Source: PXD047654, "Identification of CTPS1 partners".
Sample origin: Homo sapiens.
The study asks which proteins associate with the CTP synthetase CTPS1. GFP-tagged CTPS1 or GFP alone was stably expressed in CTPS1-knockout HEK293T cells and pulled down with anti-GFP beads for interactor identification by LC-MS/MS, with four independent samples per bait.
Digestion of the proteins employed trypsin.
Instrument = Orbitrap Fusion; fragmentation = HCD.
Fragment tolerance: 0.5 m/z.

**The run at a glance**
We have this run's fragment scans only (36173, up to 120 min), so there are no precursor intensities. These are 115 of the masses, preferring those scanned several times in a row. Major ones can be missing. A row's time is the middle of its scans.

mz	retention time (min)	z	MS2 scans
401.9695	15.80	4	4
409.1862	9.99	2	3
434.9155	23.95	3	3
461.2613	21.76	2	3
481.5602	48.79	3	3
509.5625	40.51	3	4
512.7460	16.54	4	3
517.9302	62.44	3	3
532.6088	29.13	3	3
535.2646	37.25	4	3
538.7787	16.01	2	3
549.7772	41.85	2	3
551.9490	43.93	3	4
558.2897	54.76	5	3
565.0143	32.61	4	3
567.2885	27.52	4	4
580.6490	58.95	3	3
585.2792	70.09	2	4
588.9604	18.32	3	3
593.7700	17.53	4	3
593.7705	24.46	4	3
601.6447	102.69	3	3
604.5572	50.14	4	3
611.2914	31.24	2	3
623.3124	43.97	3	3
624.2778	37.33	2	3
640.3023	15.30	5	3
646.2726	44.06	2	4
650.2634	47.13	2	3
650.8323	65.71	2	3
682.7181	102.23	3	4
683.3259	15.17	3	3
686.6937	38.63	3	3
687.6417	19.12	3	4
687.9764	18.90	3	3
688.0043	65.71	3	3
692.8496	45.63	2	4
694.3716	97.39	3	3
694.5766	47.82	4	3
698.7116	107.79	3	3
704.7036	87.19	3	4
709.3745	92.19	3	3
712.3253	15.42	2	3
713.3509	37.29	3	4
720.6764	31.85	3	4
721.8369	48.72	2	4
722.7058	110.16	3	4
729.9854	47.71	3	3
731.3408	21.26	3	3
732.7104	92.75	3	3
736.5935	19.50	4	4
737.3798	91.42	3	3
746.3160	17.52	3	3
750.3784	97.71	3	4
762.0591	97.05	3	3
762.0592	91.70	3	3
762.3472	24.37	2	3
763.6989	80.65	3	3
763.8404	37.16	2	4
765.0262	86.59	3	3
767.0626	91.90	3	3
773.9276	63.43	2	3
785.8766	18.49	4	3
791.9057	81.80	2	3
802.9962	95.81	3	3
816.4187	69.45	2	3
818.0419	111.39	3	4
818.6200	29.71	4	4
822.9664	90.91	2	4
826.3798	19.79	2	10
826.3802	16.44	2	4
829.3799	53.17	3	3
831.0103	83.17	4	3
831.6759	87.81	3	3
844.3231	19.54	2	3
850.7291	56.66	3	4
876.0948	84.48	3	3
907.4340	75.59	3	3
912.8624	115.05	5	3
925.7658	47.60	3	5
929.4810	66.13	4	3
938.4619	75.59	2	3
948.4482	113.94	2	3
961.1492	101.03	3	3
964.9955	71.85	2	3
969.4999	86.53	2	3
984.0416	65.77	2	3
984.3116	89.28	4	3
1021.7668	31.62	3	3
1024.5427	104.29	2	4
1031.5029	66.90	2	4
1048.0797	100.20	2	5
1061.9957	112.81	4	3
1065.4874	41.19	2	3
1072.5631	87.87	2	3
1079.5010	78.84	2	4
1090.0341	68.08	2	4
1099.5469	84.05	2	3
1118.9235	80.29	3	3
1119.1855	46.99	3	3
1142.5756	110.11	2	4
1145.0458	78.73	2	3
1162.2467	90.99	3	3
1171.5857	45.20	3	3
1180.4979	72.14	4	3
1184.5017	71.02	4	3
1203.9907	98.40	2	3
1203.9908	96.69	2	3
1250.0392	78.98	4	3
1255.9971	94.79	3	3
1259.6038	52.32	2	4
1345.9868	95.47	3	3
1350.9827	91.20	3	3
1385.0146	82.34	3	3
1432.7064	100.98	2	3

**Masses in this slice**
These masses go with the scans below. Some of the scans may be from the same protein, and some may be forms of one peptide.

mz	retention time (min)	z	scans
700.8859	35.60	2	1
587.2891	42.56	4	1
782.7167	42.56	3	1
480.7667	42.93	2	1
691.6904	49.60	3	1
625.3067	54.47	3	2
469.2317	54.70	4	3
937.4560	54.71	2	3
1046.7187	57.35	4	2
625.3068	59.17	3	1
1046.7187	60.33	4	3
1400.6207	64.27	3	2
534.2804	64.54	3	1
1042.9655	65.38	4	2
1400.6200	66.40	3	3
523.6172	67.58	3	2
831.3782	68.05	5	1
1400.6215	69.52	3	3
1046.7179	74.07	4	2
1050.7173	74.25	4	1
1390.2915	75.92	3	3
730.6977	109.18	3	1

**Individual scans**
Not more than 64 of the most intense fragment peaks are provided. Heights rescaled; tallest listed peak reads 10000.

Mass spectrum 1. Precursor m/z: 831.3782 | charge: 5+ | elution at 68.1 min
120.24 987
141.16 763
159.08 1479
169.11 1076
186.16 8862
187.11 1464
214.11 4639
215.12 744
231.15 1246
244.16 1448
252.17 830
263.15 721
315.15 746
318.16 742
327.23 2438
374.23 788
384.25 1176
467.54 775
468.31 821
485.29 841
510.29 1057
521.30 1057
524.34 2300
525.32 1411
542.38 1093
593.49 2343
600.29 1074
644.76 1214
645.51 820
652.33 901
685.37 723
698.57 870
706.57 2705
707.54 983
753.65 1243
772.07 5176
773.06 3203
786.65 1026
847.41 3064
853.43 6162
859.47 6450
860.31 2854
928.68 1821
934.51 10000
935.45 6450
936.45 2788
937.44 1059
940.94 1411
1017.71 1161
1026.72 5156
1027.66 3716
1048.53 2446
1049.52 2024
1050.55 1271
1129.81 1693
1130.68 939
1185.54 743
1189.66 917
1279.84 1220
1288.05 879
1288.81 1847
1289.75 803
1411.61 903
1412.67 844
Ranked matches:
* NVLGWQDANSTEFDPTTSHPVVVDMPEHNPGQMGGTMR as its M+1 isotope (60%)
* NVLGWQDAN(deam)STEFDPTTSHPVVVDMPEHNPGQMGGTMR (5%)
* NVLGWQDANSTEFDPTTSHPVVVDMPEHNPGQ(deam)MGGTMR (5%)
* NVLGWQDANSTEFDPTTSHPVVVDMPEHN(deam)PGQMGGTMR (5%)
* other (25%)
Peak labels under the best match: imm F at 120.24; imm W at 159.08; a(2) at 186.16; b(2) at 214.11; b(3) at 327.23; b(4) at 384.25; y(5) at 521.30; a(5) at 542.38; y(11)++ at 593.49; y(6) at 652.33; b(6) at 698.57; y(13)++ at 706.57; y(14)++ at 772.07; y(24)+++ at 859.47; y(17)++ at 928.68; y(9) at 934.51; y(9) isotope at 935.45; y(19)++ at 1026.72; y(10) at 1048.53; y(10) isotope at 1049.52; y(11) at 1185.54; y(24)++ at 1288.05; y(13) at 1411.61; y(13) isotope at 1412.67

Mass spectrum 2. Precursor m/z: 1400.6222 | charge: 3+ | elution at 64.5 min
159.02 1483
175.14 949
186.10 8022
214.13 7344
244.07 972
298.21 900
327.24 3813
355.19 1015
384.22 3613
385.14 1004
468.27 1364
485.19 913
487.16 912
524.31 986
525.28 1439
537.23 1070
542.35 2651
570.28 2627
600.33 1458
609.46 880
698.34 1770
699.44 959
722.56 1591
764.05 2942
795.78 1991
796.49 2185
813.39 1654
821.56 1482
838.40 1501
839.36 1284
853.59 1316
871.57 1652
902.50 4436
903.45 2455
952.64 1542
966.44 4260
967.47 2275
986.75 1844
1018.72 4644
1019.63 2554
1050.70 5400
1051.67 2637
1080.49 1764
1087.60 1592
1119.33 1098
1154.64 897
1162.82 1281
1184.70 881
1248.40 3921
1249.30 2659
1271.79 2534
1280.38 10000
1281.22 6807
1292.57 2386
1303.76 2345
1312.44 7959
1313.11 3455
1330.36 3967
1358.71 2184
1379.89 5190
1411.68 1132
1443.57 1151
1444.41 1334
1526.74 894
Ranked matches:
* NVLGWQDANSTEFDPTTSHPVVVDM(ox)PEHNPGQM(diox)GGTMR (65%)
* NVLGWQDANSTEFDPTTSHPVVVDM(ox)PEHNPGQMGGTM(diox)R (20%)
* other (15%)
Localization is not certain.
Peak labels under the best match: imm W at 159.02; y(1) at 175.14; a(2) at 186.10; b(2) at 214.13; b(3) at 327.24; b(4) at 384.22; b(4) isotope at 385.14; a(5) at 542.35; b(5) at 570.28; y(11)++ at 609.46; b(6) at 698.34; b(6) isotope at 699.44; y(13)++ at 722.56; y(14)++ at 795.78; b(7) at 813.39; y(15)++ at 853.59; y(17)++ at 952.64; y(9) at 966.44; y(9) isotope at 967.47; y(19)++ at 1050.70; y(10) at 1080.49; y(20)++ at 1119.33; y(21)++ at 1162.82; b(23)++ at 1248.40; y(24)++ at 1312.44; y(13) at 1443.57

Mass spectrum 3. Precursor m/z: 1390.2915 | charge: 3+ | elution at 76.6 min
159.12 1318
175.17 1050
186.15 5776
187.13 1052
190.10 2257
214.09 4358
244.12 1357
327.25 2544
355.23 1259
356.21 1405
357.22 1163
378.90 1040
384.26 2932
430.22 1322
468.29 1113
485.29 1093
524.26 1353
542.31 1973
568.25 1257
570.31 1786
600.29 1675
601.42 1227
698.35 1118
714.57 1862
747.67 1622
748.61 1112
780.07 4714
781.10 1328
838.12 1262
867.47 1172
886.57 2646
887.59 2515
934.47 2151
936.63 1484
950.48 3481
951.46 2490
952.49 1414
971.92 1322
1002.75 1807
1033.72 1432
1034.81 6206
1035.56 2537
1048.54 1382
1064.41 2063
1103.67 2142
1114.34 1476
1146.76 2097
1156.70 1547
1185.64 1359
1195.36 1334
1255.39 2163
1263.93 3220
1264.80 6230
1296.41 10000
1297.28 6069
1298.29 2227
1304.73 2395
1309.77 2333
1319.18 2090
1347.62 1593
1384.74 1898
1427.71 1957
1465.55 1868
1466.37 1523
Ranked matches:
* NVLGWQDANSTEFDPTTSHPVVVDMPEHNPGQMGGTM(ox)R as its M+1 isotope (65%)
* NVLGWQDANSTEFDPTTSHPVVVDMPEHN(deam)PGQM(ox)GGTMR (5%)
* NVLGWQDANSTEFDPTTSHPVVVDMPEHNPGQ(deam)MGGTM(ox)R (5%)
* other (25%)
Peak labels under the best match: imm W at 159.12; y(1) at 175.17; a(2) at 186.15; b(2) at 214.09; b(3) at 327.25; a(4) at 356.21; b(4) at 384.26; a(5) at 542.31; b(5) at 570.31; b(6) at 698.35; y(13)++ at 714.57; y(14)++ at 780.07; b(8)-NH3 at 867.47; y(17)++ at 936.63; y(9) at 950.48; y(9) isotope at 951.46; y(19)++ at 1034.81; y(10) at 1064.41; y(21)++ at 1146.76; y(24)++ at 1296.41; y(36)+++ at 1319.18

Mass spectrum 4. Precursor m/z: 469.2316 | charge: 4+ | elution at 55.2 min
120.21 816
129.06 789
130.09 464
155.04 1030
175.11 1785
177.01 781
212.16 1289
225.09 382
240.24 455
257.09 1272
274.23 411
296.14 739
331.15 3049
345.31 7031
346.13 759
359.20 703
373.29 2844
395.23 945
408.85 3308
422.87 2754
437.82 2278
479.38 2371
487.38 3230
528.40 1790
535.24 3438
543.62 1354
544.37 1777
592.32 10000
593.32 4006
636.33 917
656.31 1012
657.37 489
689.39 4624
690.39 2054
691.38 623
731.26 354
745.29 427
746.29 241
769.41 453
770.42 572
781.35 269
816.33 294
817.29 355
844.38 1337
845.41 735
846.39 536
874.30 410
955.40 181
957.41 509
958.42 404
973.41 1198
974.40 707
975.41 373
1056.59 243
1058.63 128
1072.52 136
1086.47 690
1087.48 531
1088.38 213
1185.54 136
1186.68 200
Ranked matches:
* LC(gsh)SAHGVLVPGGFGVR (85%)
* other (15%)
Peak labels: imm F at 120.21; y(1) at 175.11; y(2)-NH3 at 257.09; y(2) at 274.23; y(3) at 331.15; y(7)++ at 345.31; y(13)+++ at 422.87; b(6)++ at 437.82; b(7)++ at 487.38; y(5) at 535.24; b(8)++ at 543.62; y(6) at 592.32; y(7) at 689.39; y(7) isotope at 690.39; b(5) at 817.29; b(6) at 874.30; b(7)-H2O at 955.40; b(7) at 973.41; b(7) isotope at 974.40; b(8) at 1086.47; b(8) isotope at 1087.48; b(9) at 1185.54

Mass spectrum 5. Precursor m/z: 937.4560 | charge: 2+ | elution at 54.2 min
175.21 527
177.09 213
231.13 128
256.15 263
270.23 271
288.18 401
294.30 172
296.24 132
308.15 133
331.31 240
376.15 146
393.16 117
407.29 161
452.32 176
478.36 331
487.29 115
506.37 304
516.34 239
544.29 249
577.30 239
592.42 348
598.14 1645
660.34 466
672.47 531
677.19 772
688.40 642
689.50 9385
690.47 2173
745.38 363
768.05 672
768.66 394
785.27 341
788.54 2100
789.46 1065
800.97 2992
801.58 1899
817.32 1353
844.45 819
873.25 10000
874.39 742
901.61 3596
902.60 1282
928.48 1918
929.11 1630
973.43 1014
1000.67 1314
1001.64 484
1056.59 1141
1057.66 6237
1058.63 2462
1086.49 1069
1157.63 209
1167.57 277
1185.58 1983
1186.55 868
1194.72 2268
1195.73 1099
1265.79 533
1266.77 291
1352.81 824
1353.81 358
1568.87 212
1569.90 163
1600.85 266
The same neutral mass as scan 4, in a different charge state. Recurring here: that scan's b(6), b(7), b(8), b(9), y(1), y(3), y(6) and y(7).
Ranked matches:
* LC(gsh)SAHGVLVPGGFGVR (90%)
Peak labels: y(1) at 175.21; y(2)-H2O at 256.15; y(3) at 331.31; y(4) at 478.36; y(6) at 592.42; y(12)++ at 598.14; y(7)-NH3 at 672.47; y(14)++ at 677.19; y(7) at 689.50; y(7) isotope at 690.47; y(8) at 788.54; y(8) isotope at 789.46; b(14)++ at 800.97; b(5) at 817.32; b(6) at 874.39; y(9) at 901.61; y(9) isotope at 902.60; p-H2O++ at 928.48; b(7) at 973.43; y(10) at 1000.67; y(10) isotope at 1001.64; y(11) at 1057.66; y(11) isotope at 1058.63; b(8) at 1086.49; a(9) at 1157.63; b(9)-H2O at 1167.57; b(9) at 1185.58; b(9) isotope at 1186.55; y(12) at 1194.72; y(12) isotope at 1195.73; y(13) at 1265.79; y(13) isotope at 1266.77; y(14) at 1352.81; y(14) isotope at 1353.81; b(14) at 1600.85

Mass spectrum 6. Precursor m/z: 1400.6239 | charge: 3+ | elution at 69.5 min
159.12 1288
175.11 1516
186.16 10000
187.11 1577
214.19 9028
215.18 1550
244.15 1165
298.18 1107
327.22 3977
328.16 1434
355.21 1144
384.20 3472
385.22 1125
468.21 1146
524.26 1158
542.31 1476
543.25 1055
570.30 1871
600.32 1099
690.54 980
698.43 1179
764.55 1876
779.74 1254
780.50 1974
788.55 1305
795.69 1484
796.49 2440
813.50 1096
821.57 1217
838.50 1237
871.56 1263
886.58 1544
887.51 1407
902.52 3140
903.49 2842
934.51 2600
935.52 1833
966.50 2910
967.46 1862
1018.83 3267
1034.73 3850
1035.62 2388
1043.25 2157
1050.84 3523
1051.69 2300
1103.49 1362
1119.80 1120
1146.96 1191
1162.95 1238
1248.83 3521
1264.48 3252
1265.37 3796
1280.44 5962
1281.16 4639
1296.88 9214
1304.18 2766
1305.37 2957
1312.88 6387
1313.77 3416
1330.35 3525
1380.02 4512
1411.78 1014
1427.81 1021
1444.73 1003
Ranked matches: no confident match

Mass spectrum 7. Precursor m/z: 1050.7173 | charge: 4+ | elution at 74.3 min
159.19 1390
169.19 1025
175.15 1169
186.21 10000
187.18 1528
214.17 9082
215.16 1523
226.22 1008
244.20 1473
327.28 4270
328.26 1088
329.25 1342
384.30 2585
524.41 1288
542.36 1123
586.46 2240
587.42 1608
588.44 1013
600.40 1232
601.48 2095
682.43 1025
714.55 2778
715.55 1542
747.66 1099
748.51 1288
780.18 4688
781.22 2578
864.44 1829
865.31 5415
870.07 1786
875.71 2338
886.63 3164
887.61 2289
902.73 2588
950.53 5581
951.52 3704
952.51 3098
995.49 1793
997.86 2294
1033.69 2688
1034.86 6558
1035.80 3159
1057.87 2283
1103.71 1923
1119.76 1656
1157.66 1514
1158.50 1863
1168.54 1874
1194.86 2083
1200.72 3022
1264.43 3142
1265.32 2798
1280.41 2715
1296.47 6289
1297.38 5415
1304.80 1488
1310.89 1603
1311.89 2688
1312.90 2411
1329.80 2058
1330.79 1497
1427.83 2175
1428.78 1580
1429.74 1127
Ranked matches:
* NVLGW(diox)QDANSTEFDPTTSHPVVVDMPEHNPGQM(ox)GGTMR (30%)
* NVLGW(diox)QDANSTEFDPTTSHPVVVDMPEHNPGQMGGTM(ox)R (10%)
* other (60%)
Localization is not certain.
Peak labels under the best match: y(1) at 175.15; a(2) at 186.21; b(2) at 214.17; b(3) at 327.28; b(4) at 384.30; y(11)++ at 601.48; y(13)++ at 714.55; y(14)++ at 780.18; y(9) at 950.53; y(9) isotope at 951.52; y(19)++ at 1034.86; y(29)+++ or b(19)-H2O++ at 1057.87; y(32)+++ at 1157.66; b(23)++ at 1264.43; y(24)++ at 1296.47; y(36)+++ or b(12)-H2O at 1329.80

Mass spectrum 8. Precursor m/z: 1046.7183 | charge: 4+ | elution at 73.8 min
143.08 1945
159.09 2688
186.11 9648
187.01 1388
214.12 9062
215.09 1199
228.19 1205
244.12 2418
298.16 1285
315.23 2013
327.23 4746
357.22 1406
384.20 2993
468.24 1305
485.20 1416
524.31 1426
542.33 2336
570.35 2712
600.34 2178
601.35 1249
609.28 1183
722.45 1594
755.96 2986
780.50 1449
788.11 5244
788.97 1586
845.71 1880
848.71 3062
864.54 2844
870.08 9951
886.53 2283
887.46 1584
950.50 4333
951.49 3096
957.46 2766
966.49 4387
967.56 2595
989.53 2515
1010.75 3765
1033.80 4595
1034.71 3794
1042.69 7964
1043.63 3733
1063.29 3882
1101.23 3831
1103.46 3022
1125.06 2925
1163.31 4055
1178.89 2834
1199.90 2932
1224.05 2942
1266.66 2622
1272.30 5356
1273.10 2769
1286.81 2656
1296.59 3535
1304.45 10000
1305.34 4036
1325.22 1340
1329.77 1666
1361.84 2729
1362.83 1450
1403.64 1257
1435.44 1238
Ranked matches:
* NVLGWQDANSTEFDPTTSHPVVVDMPEHNPGQM(ox)GGTM(ox)R (30%)
* other (70%)
Peak labels: imm W at 159.09; a(2) at 186.11; b(2) at 214.12; b(3) at 327.23; b(4) at 384.20; a(5) at 542.33; b(5) at 570.35; y(11)++ at 609.28; y(13)++ at 722.45; y(14)++ at 788.11; y(24)+++ at 870.08; y(26)+++ at 957.46; y(9) at 966.49; y(9) isotope at 967.56; y(30)+++ at 1101.23; y(35)+++ at 1286.81; b(24)-H2O++ at 1296.59; y(24)++ at 1304.45; y(25)++ at 1361.84; y(26)++ at 1435.44

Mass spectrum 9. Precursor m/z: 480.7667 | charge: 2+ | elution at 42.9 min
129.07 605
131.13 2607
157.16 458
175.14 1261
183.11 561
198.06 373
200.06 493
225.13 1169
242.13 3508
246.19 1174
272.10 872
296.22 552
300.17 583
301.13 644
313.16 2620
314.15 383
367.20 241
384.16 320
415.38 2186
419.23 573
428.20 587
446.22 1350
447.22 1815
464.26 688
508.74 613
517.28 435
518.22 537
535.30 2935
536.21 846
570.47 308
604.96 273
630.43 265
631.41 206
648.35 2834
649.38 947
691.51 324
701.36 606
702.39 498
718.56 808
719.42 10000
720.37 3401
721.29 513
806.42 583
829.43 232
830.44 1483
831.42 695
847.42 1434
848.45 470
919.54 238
Ranked matches:
* IQAIAW(diox)AR (90%)
Peak labels: y(1)-H2O at 157.16; y(1) at 175.14; b(2)-NH3 at 225.13; b(2) at 242.13; y(2) at 246.19; b(3)-NH3 at 296.22; b(3) at 313.16; y(3)-H2O at 446.22; y(3)-NH3 at 447.22; y(3) at 464.26; y(4)-H2O at 517.28; y(4)-NH3 at 518.22; y(4) at 535.30; y(4) isotope at 536.21; y(5) at 648.35; y(5) isotope at 649.38; y(6)-H2O at 701.36; y(6) at 719.42; y(6) isotope at 720.37; y(7)-H2O at 829.43; y(7)-NH3 at 830.44; y(7)-NH3 isotope at 831.42; y(7) at 847.42; y(7) isotope at 848.45

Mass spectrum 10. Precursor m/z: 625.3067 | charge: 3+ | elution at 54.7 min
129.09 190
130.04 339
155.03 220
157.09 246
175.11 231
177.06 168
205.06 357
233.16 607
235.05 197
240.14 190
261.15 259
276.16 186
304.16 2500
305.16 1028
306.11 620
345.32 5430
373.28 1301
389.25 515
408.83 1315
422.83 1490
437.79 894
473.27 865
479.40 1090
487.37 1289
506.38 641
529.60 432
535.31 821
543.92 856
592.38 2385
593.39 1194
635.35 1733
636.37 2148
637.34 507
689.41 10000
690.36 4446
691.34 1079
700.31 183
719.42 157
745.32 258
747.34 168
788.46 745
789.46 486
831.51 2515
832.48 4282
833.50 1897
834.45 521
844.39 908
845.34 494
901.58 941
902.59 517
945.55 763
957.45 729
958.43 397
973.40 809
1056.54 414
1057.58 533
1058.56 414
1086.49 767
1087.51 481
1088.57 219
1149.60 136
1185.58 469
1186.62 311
Same neutral mass as scan 5, at another charge. Shared peaks include that scan's b(8), b(9), y(1), y(6), y(7), y(8), y(9) and y(11).
Ranked matches:
* LC(gsh)SAHGVLVPGGFGVR (85%)
* other (15%)
Peak labels: y(1) at 175.11; y(7)++ at 345.32; y(13)+++ at 422.83; b(6)++ at 437.79; b(7)++ at 487.37; y(11)++ at 529.60; y(5) at 535.31; b(8)++ at 543.92; y(6) at 592.38; y(7) at 689.41; y(7) isotope at 690.36; y(8) at 788.46; y(8) isotope at 789.46; y(9) at 901.58; y(9) isotope at 902.59; b(7) at 973.40; y(11) at 1057.58; y(11) isotope at 1058.56; b(8) at 1086.49; b(8) isotope at 1087.51; b(9) at 1185.58; b(9) isotope at 1186.62

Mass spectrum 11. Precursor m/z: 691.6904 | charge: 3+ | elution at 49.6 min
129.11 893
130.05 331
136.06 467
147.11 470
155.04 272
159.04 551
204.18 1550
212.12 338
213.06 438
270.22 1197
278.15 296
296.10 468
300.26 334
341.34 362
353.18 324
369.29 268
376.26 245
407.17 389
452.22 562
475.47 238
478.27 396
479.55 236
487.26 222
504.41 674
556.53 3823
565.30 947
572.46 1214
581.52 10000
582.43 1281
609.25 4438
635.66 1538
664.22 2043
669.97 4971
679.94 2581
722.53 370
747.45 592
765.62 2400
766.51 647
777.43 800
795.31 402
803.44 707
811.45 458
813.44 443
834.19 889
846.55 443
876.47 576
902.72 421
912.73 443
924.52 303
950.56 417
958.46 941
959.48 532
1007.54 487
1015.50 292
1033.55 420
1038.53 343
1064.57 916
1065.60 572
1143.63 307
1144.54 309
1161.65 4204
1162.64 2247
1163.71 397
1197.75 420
Ranked matches:
* LC(diox)SAHGVLVPGGFGVRGTEGK (85%)
* other (15%)
Peak labels: y(1)-H2O at 129.11; y(1) at 147.11; y(2) at 204.18; b(4) at 407.17; y(10)++ at 504.41; y(17)+++ at 556.53; y(12)-H2O++ at 572.46; y(12)++ at 581.52; y(19)+++ at 609.25; b(13)++ at 635.66; b(14)++ at 664.22; y(16)++ at 765.62; b(8)-H2O at 795.31; y(8) at 803.44; b(8) at 813.44; y(17)++ at 834.19; y(9) at 950.56; y(10) at 1007.54; y(11) at 1064.57; y(11) isotope at 1065.60; y(12) at 1161.65; y(12) isotope at 1162.64

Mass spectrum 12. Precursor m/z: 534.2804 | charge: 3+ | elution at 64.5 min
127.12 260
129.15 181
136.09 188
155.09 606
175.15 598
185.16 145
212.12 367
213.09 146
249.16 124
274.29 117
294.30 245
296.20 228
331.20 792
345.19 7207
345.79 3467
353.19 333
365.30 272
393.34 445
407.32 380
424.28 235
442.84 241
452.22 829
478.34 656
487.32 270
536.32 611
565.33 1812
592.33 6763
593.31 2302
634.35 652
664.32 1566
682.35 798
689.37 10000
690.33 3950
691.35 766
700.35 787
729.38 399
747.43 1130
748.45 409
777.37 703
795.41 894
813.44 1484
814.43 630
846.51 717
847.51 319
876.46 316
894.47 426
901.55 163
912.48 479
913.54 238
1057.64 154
Against scan 11, the neutral mass is about 472.23 Da lighter. Shared peaks include that scan's b(8) and b(14)++. Moved by the same mass, divided by the ion's charge: that scan's y(8) to 331.20 (y(3) here), y(9) to 478.34 (y(4) here), y(11) to 592.33 (y(6) here), y(12) to 689.37 (y(7) here), y(12)++ to 345.19 (y(7)++ here).
Ranked matches:
* LC(diox)SAHGVLVPGGFGVR (85%)
* other (15%)
Peak labels: y(1) at 175.15; b(2) at 249.16; y(2) at 274.29; y(3) at 331.20; y(7)++ at 345.19; y(4) at 478.34; y(6) at 592.33; y(6) isotope at 593.31; b(14)++ at 664.32; b(7)-H2O at 682.35; y(7) at 689.37; y(7) isotope at 690.33; b(7) at 700.35; b(8)-H2O at 795.41; b(8) at 813.44; b(8) isotope at 814.43; b(9)-H2O at 894.47; y(9) at 901.55; b(9) at 912.48; b(9) isotope at 913.54; y(11) at 1057.64

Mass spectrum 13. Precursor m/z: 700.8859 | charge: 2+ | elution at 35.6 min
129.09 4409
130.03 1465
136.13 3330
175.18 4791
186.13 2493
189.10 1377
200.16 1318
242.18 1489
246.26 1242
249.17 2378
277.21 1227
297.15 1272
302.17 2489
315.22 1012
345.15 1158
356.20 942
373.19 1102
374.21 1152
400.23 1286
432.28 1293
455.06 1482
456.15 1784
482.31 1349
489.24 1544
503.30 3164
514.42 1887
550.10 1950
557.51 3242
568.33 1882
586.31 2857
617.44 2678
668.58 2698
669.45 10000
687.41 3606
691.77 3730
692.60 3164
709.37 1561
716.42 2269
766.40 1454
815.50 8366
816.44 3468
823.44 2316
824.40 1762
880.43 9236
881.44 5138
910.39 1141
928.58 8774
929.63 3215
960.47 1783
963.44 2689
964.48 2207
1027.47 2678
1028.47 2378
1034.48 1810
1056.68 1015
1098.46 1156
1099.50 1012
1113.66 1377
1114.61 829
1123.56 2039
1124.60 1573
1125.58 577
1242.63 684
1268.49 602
Ranked matches:
* GTEGKIQAIAWAR (99%)
Peak labels: y(1) at 175.18; y(2) at 246.26; b(4) at 345.15; y(3) at 432.28; b(5)-NH3 at 456.15; y(4) at 503.30; y(10)++ at 557.51; b(6)-H2O at 568.33; b(6) at 586.31; y(6) at 687.41; p-H2O++ at 691.77; y(7) at 815.50; y(7) isotope at 816.44; b(9)-H2O at 880.43; b(9)-H2O isotope at 881.44; y(8) at 928.58; y(8) isotope at 929.63; y(9) at 1056.68; y(10) at 1113.66; y(10) isotope at 1114.61; y(11) at 1242.63

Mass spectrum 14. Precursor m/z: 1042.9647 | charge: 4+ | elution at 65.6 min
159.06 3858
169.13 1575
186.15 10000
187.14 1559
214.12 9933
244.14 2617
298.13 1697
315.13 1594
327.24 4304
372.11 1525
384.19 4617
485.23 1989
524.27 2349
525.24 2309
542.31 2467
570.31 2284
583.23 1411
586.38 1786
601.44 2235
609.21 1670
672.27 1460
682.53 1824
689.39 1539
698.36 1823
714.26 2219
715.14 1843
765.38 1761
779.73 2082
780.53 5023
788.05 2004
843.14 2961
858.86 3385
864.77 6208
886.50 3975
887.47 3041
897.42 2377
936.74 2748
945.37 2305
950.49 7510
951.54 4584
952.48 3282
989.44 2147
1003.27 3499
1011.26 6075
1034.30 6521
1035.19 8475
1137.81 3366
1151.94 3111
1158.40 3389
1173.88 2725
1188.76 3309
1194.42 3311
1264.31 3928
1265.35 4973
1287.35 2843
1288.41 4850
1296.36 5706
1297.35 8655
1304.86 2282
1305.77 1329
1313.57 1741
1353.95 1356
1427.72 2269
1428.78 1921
Ranked matches:
* NVLGWQDANSTEFDPTTSHPVVVDMPEHN(deam)PGQM(ox)GGTMR (25%)
* NVLGWQDAN(deam)STEFDPTTSHPVVVDMPEHNPGQM(ox)GGTMR (15%)
* NVLGWQDANSTEFDPTTSHPVVVDMPEHN(deam)PGQMGGTM(ox)R (15%)
* NVLGWQDANSTEFDPTTSHPVVVDMPEHNPGQ(deam)M(ox)GGTMR (10%)
* other (35%)
Localization is not certain.
Peak labels under the best match: imm W at 159.06; a(2) at 186.15; b(2) at 214.12; b(3) at 327.24; b(4) at 384.19; a(5) at 542.31; b(5) at 570.31; b(6) at 698.36; y(21)+++ at 765.38; y(14)++ at 780.53; y(24)+++ at 864.77; y(9) at 950.49; y(9) isotope at 951.54; y(19)++ at 1035.19; y(24)++ at 1296.36; y(12)-H2O or y(36)-H2O+++ at 1313.57; y(25)++ at 1353.95; y(26)++ at 1427.72

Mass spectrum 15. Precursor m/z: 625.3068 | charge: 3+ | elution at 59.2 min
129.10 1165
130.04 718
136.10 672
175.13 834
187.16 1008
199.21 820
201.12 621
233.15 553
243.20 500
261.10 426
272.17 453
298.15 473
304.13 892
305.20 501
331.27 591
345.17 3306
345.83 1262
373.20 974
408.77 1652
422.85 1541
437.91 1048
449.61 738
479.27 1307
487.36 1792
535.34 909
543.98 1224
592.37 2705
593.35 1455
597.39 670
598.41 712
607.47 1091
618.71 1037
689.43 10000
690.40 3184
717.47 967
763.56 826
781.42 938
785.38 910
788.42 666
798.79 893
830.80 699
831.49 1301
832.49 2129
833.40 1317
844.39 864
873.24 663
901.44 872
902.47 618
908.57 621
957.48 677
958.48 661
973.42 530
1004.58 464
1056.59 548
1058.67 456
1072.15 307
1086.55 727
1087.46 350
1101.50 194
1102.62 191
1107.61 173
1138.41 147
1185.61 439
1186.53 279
Same precursor as scan 10, but 4 min later. The peaks in common include scan 10's y(1), y(5), y(6), y(7), y(7)++, y(8), y(9) and y(13)+++.
Ranked matches:
* LC(gsh)SAHGVLVPGGFGVR (85%)
* other (15%)
Peak labels: y(1) at 175.13; y(3) at 331.27; y(7)++ at 345.17; y(13)+++ at 422.85; b(6)++ at 437.91; b(7)++ at 487.36; y(5) at 535.34; b(8)++ at 543.98; y(6) at 592.37; y(7) at 689.43; y(7) isotope at 690.40; b(13)-H2O++ at 763.56; y(8) at 788.42; y(9) at 901.44; y(9) isotope at 902.47; b(7) at 973.42; b(8) at 1086.55; b(8) isotope at 1087.46; b(9) at 1185.61; b(9) isotope at 1186.53

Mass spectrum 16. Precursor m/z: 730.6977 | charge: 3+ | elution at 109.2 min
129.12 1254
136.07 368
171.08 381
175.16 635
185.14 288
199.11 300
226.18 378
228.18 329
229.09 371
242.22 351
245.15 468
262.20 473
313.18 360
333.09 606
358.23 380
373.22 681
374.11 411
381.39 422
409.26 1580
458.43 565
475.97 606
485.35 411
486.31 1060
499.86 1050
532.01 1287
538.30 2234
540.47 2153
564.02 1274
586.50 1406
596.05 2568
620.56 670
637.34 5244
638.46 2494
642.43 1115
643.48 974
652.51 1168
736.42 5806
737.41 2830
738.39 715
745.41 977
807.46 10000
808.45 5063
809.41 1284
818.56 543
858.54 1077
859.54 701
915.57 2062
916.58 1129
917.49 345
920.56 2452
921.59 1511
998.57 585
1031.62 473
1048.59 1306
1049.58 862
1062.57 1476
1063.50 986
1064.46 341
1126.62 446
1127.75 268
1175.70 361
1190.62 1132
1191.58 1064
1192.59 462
Ranked matches: none found

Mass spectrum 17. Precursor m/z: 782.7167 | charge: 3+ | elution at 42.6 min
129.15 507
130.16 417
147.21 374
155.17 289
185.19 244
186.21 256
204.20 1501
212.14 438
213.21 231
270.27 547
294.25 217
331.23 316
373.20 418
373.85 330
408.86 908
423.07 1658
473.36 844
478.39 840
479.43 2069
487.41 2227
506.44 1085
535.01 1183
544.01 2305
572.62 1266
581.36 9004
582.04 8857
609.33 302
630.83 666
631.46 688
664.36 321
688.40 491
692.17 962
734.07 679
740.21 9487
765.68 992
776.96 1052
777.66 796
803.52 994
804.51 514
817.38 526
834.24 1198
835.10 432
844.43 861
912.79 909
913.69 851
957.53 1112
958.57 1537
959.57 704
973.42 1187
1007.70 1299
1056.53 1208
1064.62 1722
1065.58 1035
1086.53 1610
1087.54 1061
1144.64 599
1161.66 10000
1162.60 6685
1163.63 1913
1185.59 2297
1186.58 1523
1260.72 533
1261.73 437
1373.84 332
Against scan 15, the neutral mass is about 472.23 Da heavier. The peaks in common include scan 15's b(7), b(7)++, b(8), b(8)++ and b(9). Shifted by that mass: scan 15's y(3) to 803.52 (y(8) here), y(6) to 1064.62 (y(11) here), y(7) to 1161.66 (y(12) here), y(8) to 1260.72 (y(13) here), y(9) to 1373.84 (y(14) here).
Ranked matches:
* LC(gsh)SAHGVLVPGGFGVRGTEGK (85%)
* other (15%)
Peak labels: y(1)-H2O at 129.15; y(1) at 147.21; y(2)-H2O at 186.21; y(2) at 204.20; y(7)++ at 373.85; y(5)-H2O at 473.36; b(7)++ at 487.41; b(8)++ at 544.01; y(12)++ or a(3) at 581.36; b(3) at 609.33; y(13)++ at 630.83; y(16)++ at 765.68; p-H2O+++ at 776.96; y(8) at 803.52; y(8) isotope at 804.51; b(5) at 817.38; y(17)++ at 834.24; b(7) at 973.42; b(18)++ or y(10) at 1007.70; y(11) at 1064.62; y(11) isotope at 1065.58; b(8) at 1086.53; b(8) isotope at 1087.54; y(12)-NH3 at 1144.64; y(12) at 1161.66; y(12) isotope at 1162.60; b(9) at 1185.59; b(9) isotope at 1186.58; y(13) at 1260.72; y(13) isotope at 1261.73; y(14) at 1373.84

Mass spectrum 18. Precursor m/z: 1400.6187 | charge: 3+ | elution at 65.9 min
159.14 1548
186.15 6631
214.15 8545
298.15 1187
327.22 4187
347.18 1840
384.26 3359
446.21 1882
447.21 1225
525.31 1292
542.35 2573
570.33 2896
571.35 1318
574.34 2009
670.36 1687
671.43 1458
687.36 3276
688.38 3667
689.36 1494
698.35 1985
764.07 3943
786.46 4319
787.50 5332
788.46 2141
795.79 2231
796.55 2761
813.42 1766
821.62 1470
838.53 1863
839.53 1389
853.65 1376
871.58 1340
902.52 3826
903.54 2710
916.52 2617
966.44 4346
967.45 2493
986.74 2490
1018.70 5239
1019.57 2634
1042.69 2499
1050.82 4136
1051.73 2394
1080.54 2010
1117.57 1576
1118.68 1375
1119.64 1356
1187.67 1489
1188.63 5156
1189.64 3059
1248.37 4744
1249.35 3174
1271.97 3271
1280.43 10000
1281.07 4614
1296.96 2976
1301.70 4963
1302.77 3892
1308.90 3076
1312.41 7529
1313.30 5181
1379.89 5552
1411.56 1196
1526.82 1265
Ranked matches:
* NVLGWQDANSTEFDPTTSHPVVVDM(ox)PEHNPGQM(diox)GGTMR (30%)
* NVLGWQDANSTEFDPTTSHPVVVDM(ox)PEHNPGQMGGTM(diox)R (5%)
* other (65%)
Localization is not certain.
Peak labels under the best match: imm W at 159.14; a(2) at 186.15; b(2) at 214.15; b(3) at 327.22; b(4) at 384.26; y(4)-H2O at 446.21; a(5) at 542.35; b(5) at 570.33; b(5) isotope at 571.35; a(6) at 670.36; b(6) at 698.35; y(14)++ at 795.79; b(7) at 813.42; y(15)++ at 853.65; y(9) at 966.44; y(9) isotope at 967.45; y(19)++ or b(19)++ at 1050.82; y(10) at 1080.54; b(23)++ at 1248.37; y(24)++ at 1312.41

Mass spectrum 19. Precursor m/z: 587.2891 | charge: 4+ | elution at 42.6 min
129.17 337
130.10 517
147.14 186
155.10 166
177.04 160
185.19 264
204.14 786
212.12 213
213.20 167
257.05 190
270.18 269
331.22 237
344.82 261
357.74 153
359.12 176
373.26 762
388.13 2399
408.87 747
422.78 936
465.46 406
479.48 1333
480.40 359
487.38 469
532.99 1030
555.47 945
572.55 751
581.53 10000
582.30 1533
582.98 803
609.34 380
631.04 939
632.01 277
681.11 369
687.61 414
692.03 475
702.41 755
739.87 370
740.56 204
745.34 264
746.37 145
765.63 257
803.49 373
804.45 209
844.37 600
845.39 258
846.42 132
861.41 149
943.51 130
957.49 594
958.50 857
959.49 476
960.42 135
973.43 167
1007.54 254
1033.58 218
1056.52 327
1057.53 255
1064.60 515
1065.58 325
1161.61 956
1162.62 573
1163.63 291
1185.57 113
Same neutral mass as scan 17, at another charge and at about the same time. The peaks in common include scan 17's b(9), y(1), y(2), y(8), y(11), y(12), y(13)++ and y(16)++.
Ranked matches:
* LC(gsh)SAHGVLVPGGFGVRGTEGK (85%)
* other (15%)
Peak labels: y(1)-H2O at 129.17; y(1)-NH3 at 130.10; y(1) at 147.14; y(2) at 204.14; y(12)+++ at 388.13; b(7)++ at 487.38; y(11)++ at 532.99; y(12)++ at 581.53; p-H2O++++ at 582.98; y(13)++ at 631.04; y(14)++ at 687.61; y(16)++ at 765.63; y(8) at 803.49; y(8) isotope at 804.45; b(7) at 973.43; y(11) at 1064.60; y(11) isotope at 1065.58; y(12) at 1161.61; y(12) isotope at 1162.62; b(9) at 1185.57

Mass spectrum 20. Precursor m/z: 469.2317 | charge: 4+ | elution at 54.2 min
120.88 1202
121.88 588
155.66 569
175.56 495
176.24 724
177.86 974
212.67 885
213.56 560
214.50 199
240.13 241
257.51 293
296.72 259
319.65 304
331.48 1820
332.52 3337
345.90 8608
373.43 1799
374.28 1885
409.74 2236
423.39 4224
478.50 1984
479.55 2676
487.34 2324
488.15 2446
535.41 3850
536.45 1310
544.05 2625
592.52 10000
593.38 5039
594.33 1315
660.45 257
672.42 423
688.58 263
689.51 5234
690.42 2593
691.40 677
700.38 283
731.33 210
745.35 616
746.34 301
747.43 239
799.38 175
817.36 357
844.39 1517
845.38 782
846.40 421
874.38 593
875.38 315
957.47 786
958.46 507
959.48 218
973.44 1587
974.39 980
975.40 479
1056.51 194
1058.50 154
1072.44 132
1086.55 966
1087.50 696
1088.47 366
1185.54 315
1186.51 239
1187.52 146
Same neutral mass as scan 5, in a different charge state and at about the same time. Shared peaks include that scan's b(6), b(7), b(8), b(9), y(3), y(4), y(6) and y(7).
Ranked matches:
* LC(gsh)SAHGVLVPGGFGVR (85%)
* other (15%)
Peak labels: y(3) at 331.48; y(4) at 478.50; b(7)++ at 487.34; y(5) at 535.41; y(5) isotope at 536.45; b(8)++ at 544.05; y(6) at 592.52; y(7)-NH3 at 672.42; y(7) at 689.51; y(7) isotope at 690.42; b(5) at 817.36; b(6) at 874.38; b(6) isotope at 875.38; b(7) at 973.44; b(7) isotope at 974.39; b(8) at 1086.55; b(8) isotope at 1087.50; b(9) at 1185.54; b(9) isotope at 1186.51

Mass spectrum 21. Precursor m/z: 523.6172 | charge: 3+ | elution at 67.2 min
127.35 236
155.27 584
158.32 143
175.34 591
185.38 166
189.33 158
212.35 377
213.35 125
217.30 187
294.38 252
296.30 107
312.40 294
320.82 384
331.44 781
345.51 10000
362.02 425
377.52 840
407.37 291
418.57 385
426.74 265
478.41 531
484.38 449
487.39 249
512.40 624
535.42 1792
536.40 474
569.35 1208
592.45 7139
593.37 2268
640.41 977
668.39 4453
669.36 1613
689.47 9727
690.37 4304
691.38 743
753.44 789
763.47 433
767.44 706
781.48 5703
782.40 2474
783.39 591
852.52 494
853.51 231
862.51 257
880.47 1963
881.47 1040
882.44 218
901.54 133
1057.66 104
Against scan 12, this peptide measures about 31.99 Da lighter. The peaks in common include that scan's y(1), y(3), y(4), y(6), y(7), y(7)++ and y(11). Moved by the same mass: that scan's b(2) to 217.30, b(7) to 668.39, b(8) to 781.48, b(9) to 880.47.
Ranked matches:
* LCSAHGVLVPGGFGVR (99%)
Peak labels: y(1) at 175.34; b(2) at 217.30; y(3) at 331.44; y(7)++ at 345.51; y(4) at 478.41; a(5) at 484.38; b(5) at 512.40; y(5) at 535.42; y(5) isotope at 536.40; b(6) at 569.35; y(6) at 592.45; y(6) isotope at 593.37; a(7) at 640.41; b(7) at 668.39; b(7) isotope at 669.36; y(7) at 689.47; y(7) isotope at 690.37; b(8)-H2O at 763.47; b(8) at 781.48; b(8) isotope at 782.40; b(9)-H2O at 862.51; b(9) at 880.47; b(9) isotope at 881.47; y(11) at 1057.66

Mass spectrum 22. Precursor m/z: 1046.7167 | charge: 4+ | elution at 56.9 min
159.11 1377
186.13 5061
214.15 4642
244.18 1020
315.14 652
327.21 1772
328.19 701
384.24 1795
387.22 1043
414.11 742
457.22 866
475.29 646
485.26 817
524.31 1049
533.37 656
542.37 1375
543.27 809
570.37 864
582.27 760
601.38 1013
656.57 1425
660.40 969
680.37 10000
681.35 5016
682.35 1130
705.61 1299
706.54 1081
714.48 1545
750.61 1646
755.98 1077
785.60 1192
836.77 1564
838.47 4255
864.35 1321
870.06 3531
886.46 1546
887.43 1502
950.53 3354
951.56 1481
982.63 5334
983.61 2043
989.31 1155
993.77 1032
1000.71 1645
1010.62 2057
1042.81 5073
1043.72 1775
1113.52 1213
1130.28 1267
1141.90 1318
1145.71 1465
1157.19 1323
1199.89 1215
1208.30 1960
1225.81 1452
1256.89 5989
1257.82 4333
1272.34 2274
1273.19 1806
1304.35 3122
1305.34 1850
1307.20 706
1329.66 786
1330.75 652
Ranked matches:
* NVLGWQDANSTEFDPTTSHPVVVDM(ox)PEHNPGQM(ox)GGTMR (25%)
* NVLGWQDANSTEFDPTTSHPVVVDM(ox)PEHNPGQMGGTM(ox)R (10%)
* other (65%)
Localization is not certain.
Peak labels under the best match: imm W at 159.11; a(2) at 186.13; b(2) at 214.15; b(3) at 327.21; b(4) at 384.24; a(5) at 542.37; b(5) at 570.37; y(11)++ at 601.38; b(6)-H2O at 680.37; b(6)-H2O isotope at 681.35; y(13)++ at 714.48; y(24)+++ at 870.06; y(9) at 950.53; y(9) isotope at 951.56; b(18)++ at 982.63; y(21)-H2O++ at 1145.71; y(24)++ at 1304.35

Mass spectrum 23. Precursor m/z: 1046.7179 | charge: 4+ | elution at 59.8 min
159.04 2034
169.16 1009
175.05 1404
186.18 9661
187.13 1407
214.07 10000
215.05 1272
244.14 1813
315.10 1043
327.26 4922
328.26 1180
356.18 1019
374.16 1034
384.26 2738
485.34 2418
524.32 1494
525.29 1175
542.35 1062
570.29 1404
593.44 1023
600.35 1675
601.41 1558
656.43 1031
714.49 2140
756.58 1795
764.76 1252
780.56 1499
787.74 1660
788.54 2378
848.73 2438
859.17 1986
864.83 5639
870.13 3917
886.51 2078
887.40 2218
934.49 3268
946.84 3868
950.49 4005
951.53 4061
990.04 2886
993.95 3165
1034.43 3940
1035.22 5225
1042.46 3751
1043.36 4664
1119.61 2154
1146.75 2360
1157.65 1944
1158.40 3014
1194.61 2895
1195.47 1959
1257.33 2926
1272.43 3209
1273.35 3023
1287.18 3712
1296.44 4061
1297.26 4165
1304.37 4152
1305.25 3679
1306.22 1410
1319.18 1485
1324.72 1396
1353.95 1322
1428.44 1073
Ranked matches: unidentified

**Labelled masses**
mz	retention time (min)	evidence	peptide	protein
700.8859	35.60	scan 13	GTEGKIQAIAWAR	CTPS1
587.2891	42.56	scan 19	LC(gsh)SAHGVLVPGGFGVRGTEGK	CTPS1
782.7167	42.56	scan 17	LC(gsh)SAHGVLVPGGFGVRGTEGK	CTPS1
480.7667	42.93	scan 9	IQAIAW(diox)AR	CTPS1
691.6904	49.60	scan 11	LC(diox)SAHGVLVPGGFGVRGTEGK	CTPS1
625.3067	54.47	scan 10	LC(gsh)SAHGVLVPGGFGVR	CTPS1
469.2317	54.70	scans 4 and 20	LC(gsh)SAHGVLVPGGFGVR	CTPS1
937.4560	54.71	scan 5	LC(gsh)SAHGVLVPGGFGVR	CTPS1
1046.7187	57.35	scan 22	NVLGWQDANSTEFDPTTSHPVVVDM(ox)PEHNPGQM(ox)GGTMR (only a guess)	CTPS1, if the peptide is right
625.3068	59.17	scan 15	LC(gsh)SAHGVLVPGGFGVR	CTPS1
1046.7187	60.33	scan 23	unlabelled	-
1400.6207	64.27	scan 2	NVLGWQDANSTEFDPTTSHPVVVDM(ox)PEHNPGQM(diox)GGTMR (site uncertain)	CTPS1
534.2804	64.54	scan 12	LC(diox)SAHGVLVPGGFGVR	CTPS1
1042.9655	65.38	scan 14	NVLGWQDANSTEFDPTTSHPVVVDMPEHN(deam)PGQM(ox)GGTMR (only a guess)	CTPS1, if the peptide is right
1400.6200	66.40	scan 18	NVLGWQDANSTEFDPTTSHPVVVDM(ox)PEHNPGQM(diox)GGTMR (only a guess)	CTPS1, if the peptide is right
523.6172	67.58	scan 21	LCSAHGVLVPGGFGVR	CTPS1
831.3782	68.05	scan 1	NVLGWQDANSTEFDPTTSHPVVVDMPEHNPGQMGGTMR as its M+1 isotope (uncertain)	CTPS1, if the peptide is right
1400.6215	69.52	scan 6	unlabelled	-
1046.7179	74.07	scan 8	NVLGWQDANSTEFDPTTSHPVVVDMPEHNPGQM(ox)GGTM(ox)R (only a guess)	CTPS1, if the peptide is right
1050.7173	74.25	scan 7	NVLGW(diox)QDANSTEFDPTTSHPVVVDMPEHNPGQM(ox)GGTMR (only a guess)	CTPS1, if the peptide is right
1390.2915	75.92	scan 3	NVLGWQDANSTEFDPTTSHPVVVDMPEHNPGQMGGTM(ox)R as its M+1 isotope (uncertain)	CTPS1, if the peptide is right
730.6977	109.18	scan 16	unlabelled	-

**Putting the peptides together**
- Scans 2, 4, 5, 9, 10, 11, 12, 13, 15, 17, 19, 20 and 21: 5 peptides of CTP synthase 1 (CTPS1, P17812). These scans cover residues 361-389 and 412-449 of its 591 residues. Scans 1, 3, 7, 8, 14, 18 and 22 may belong here too.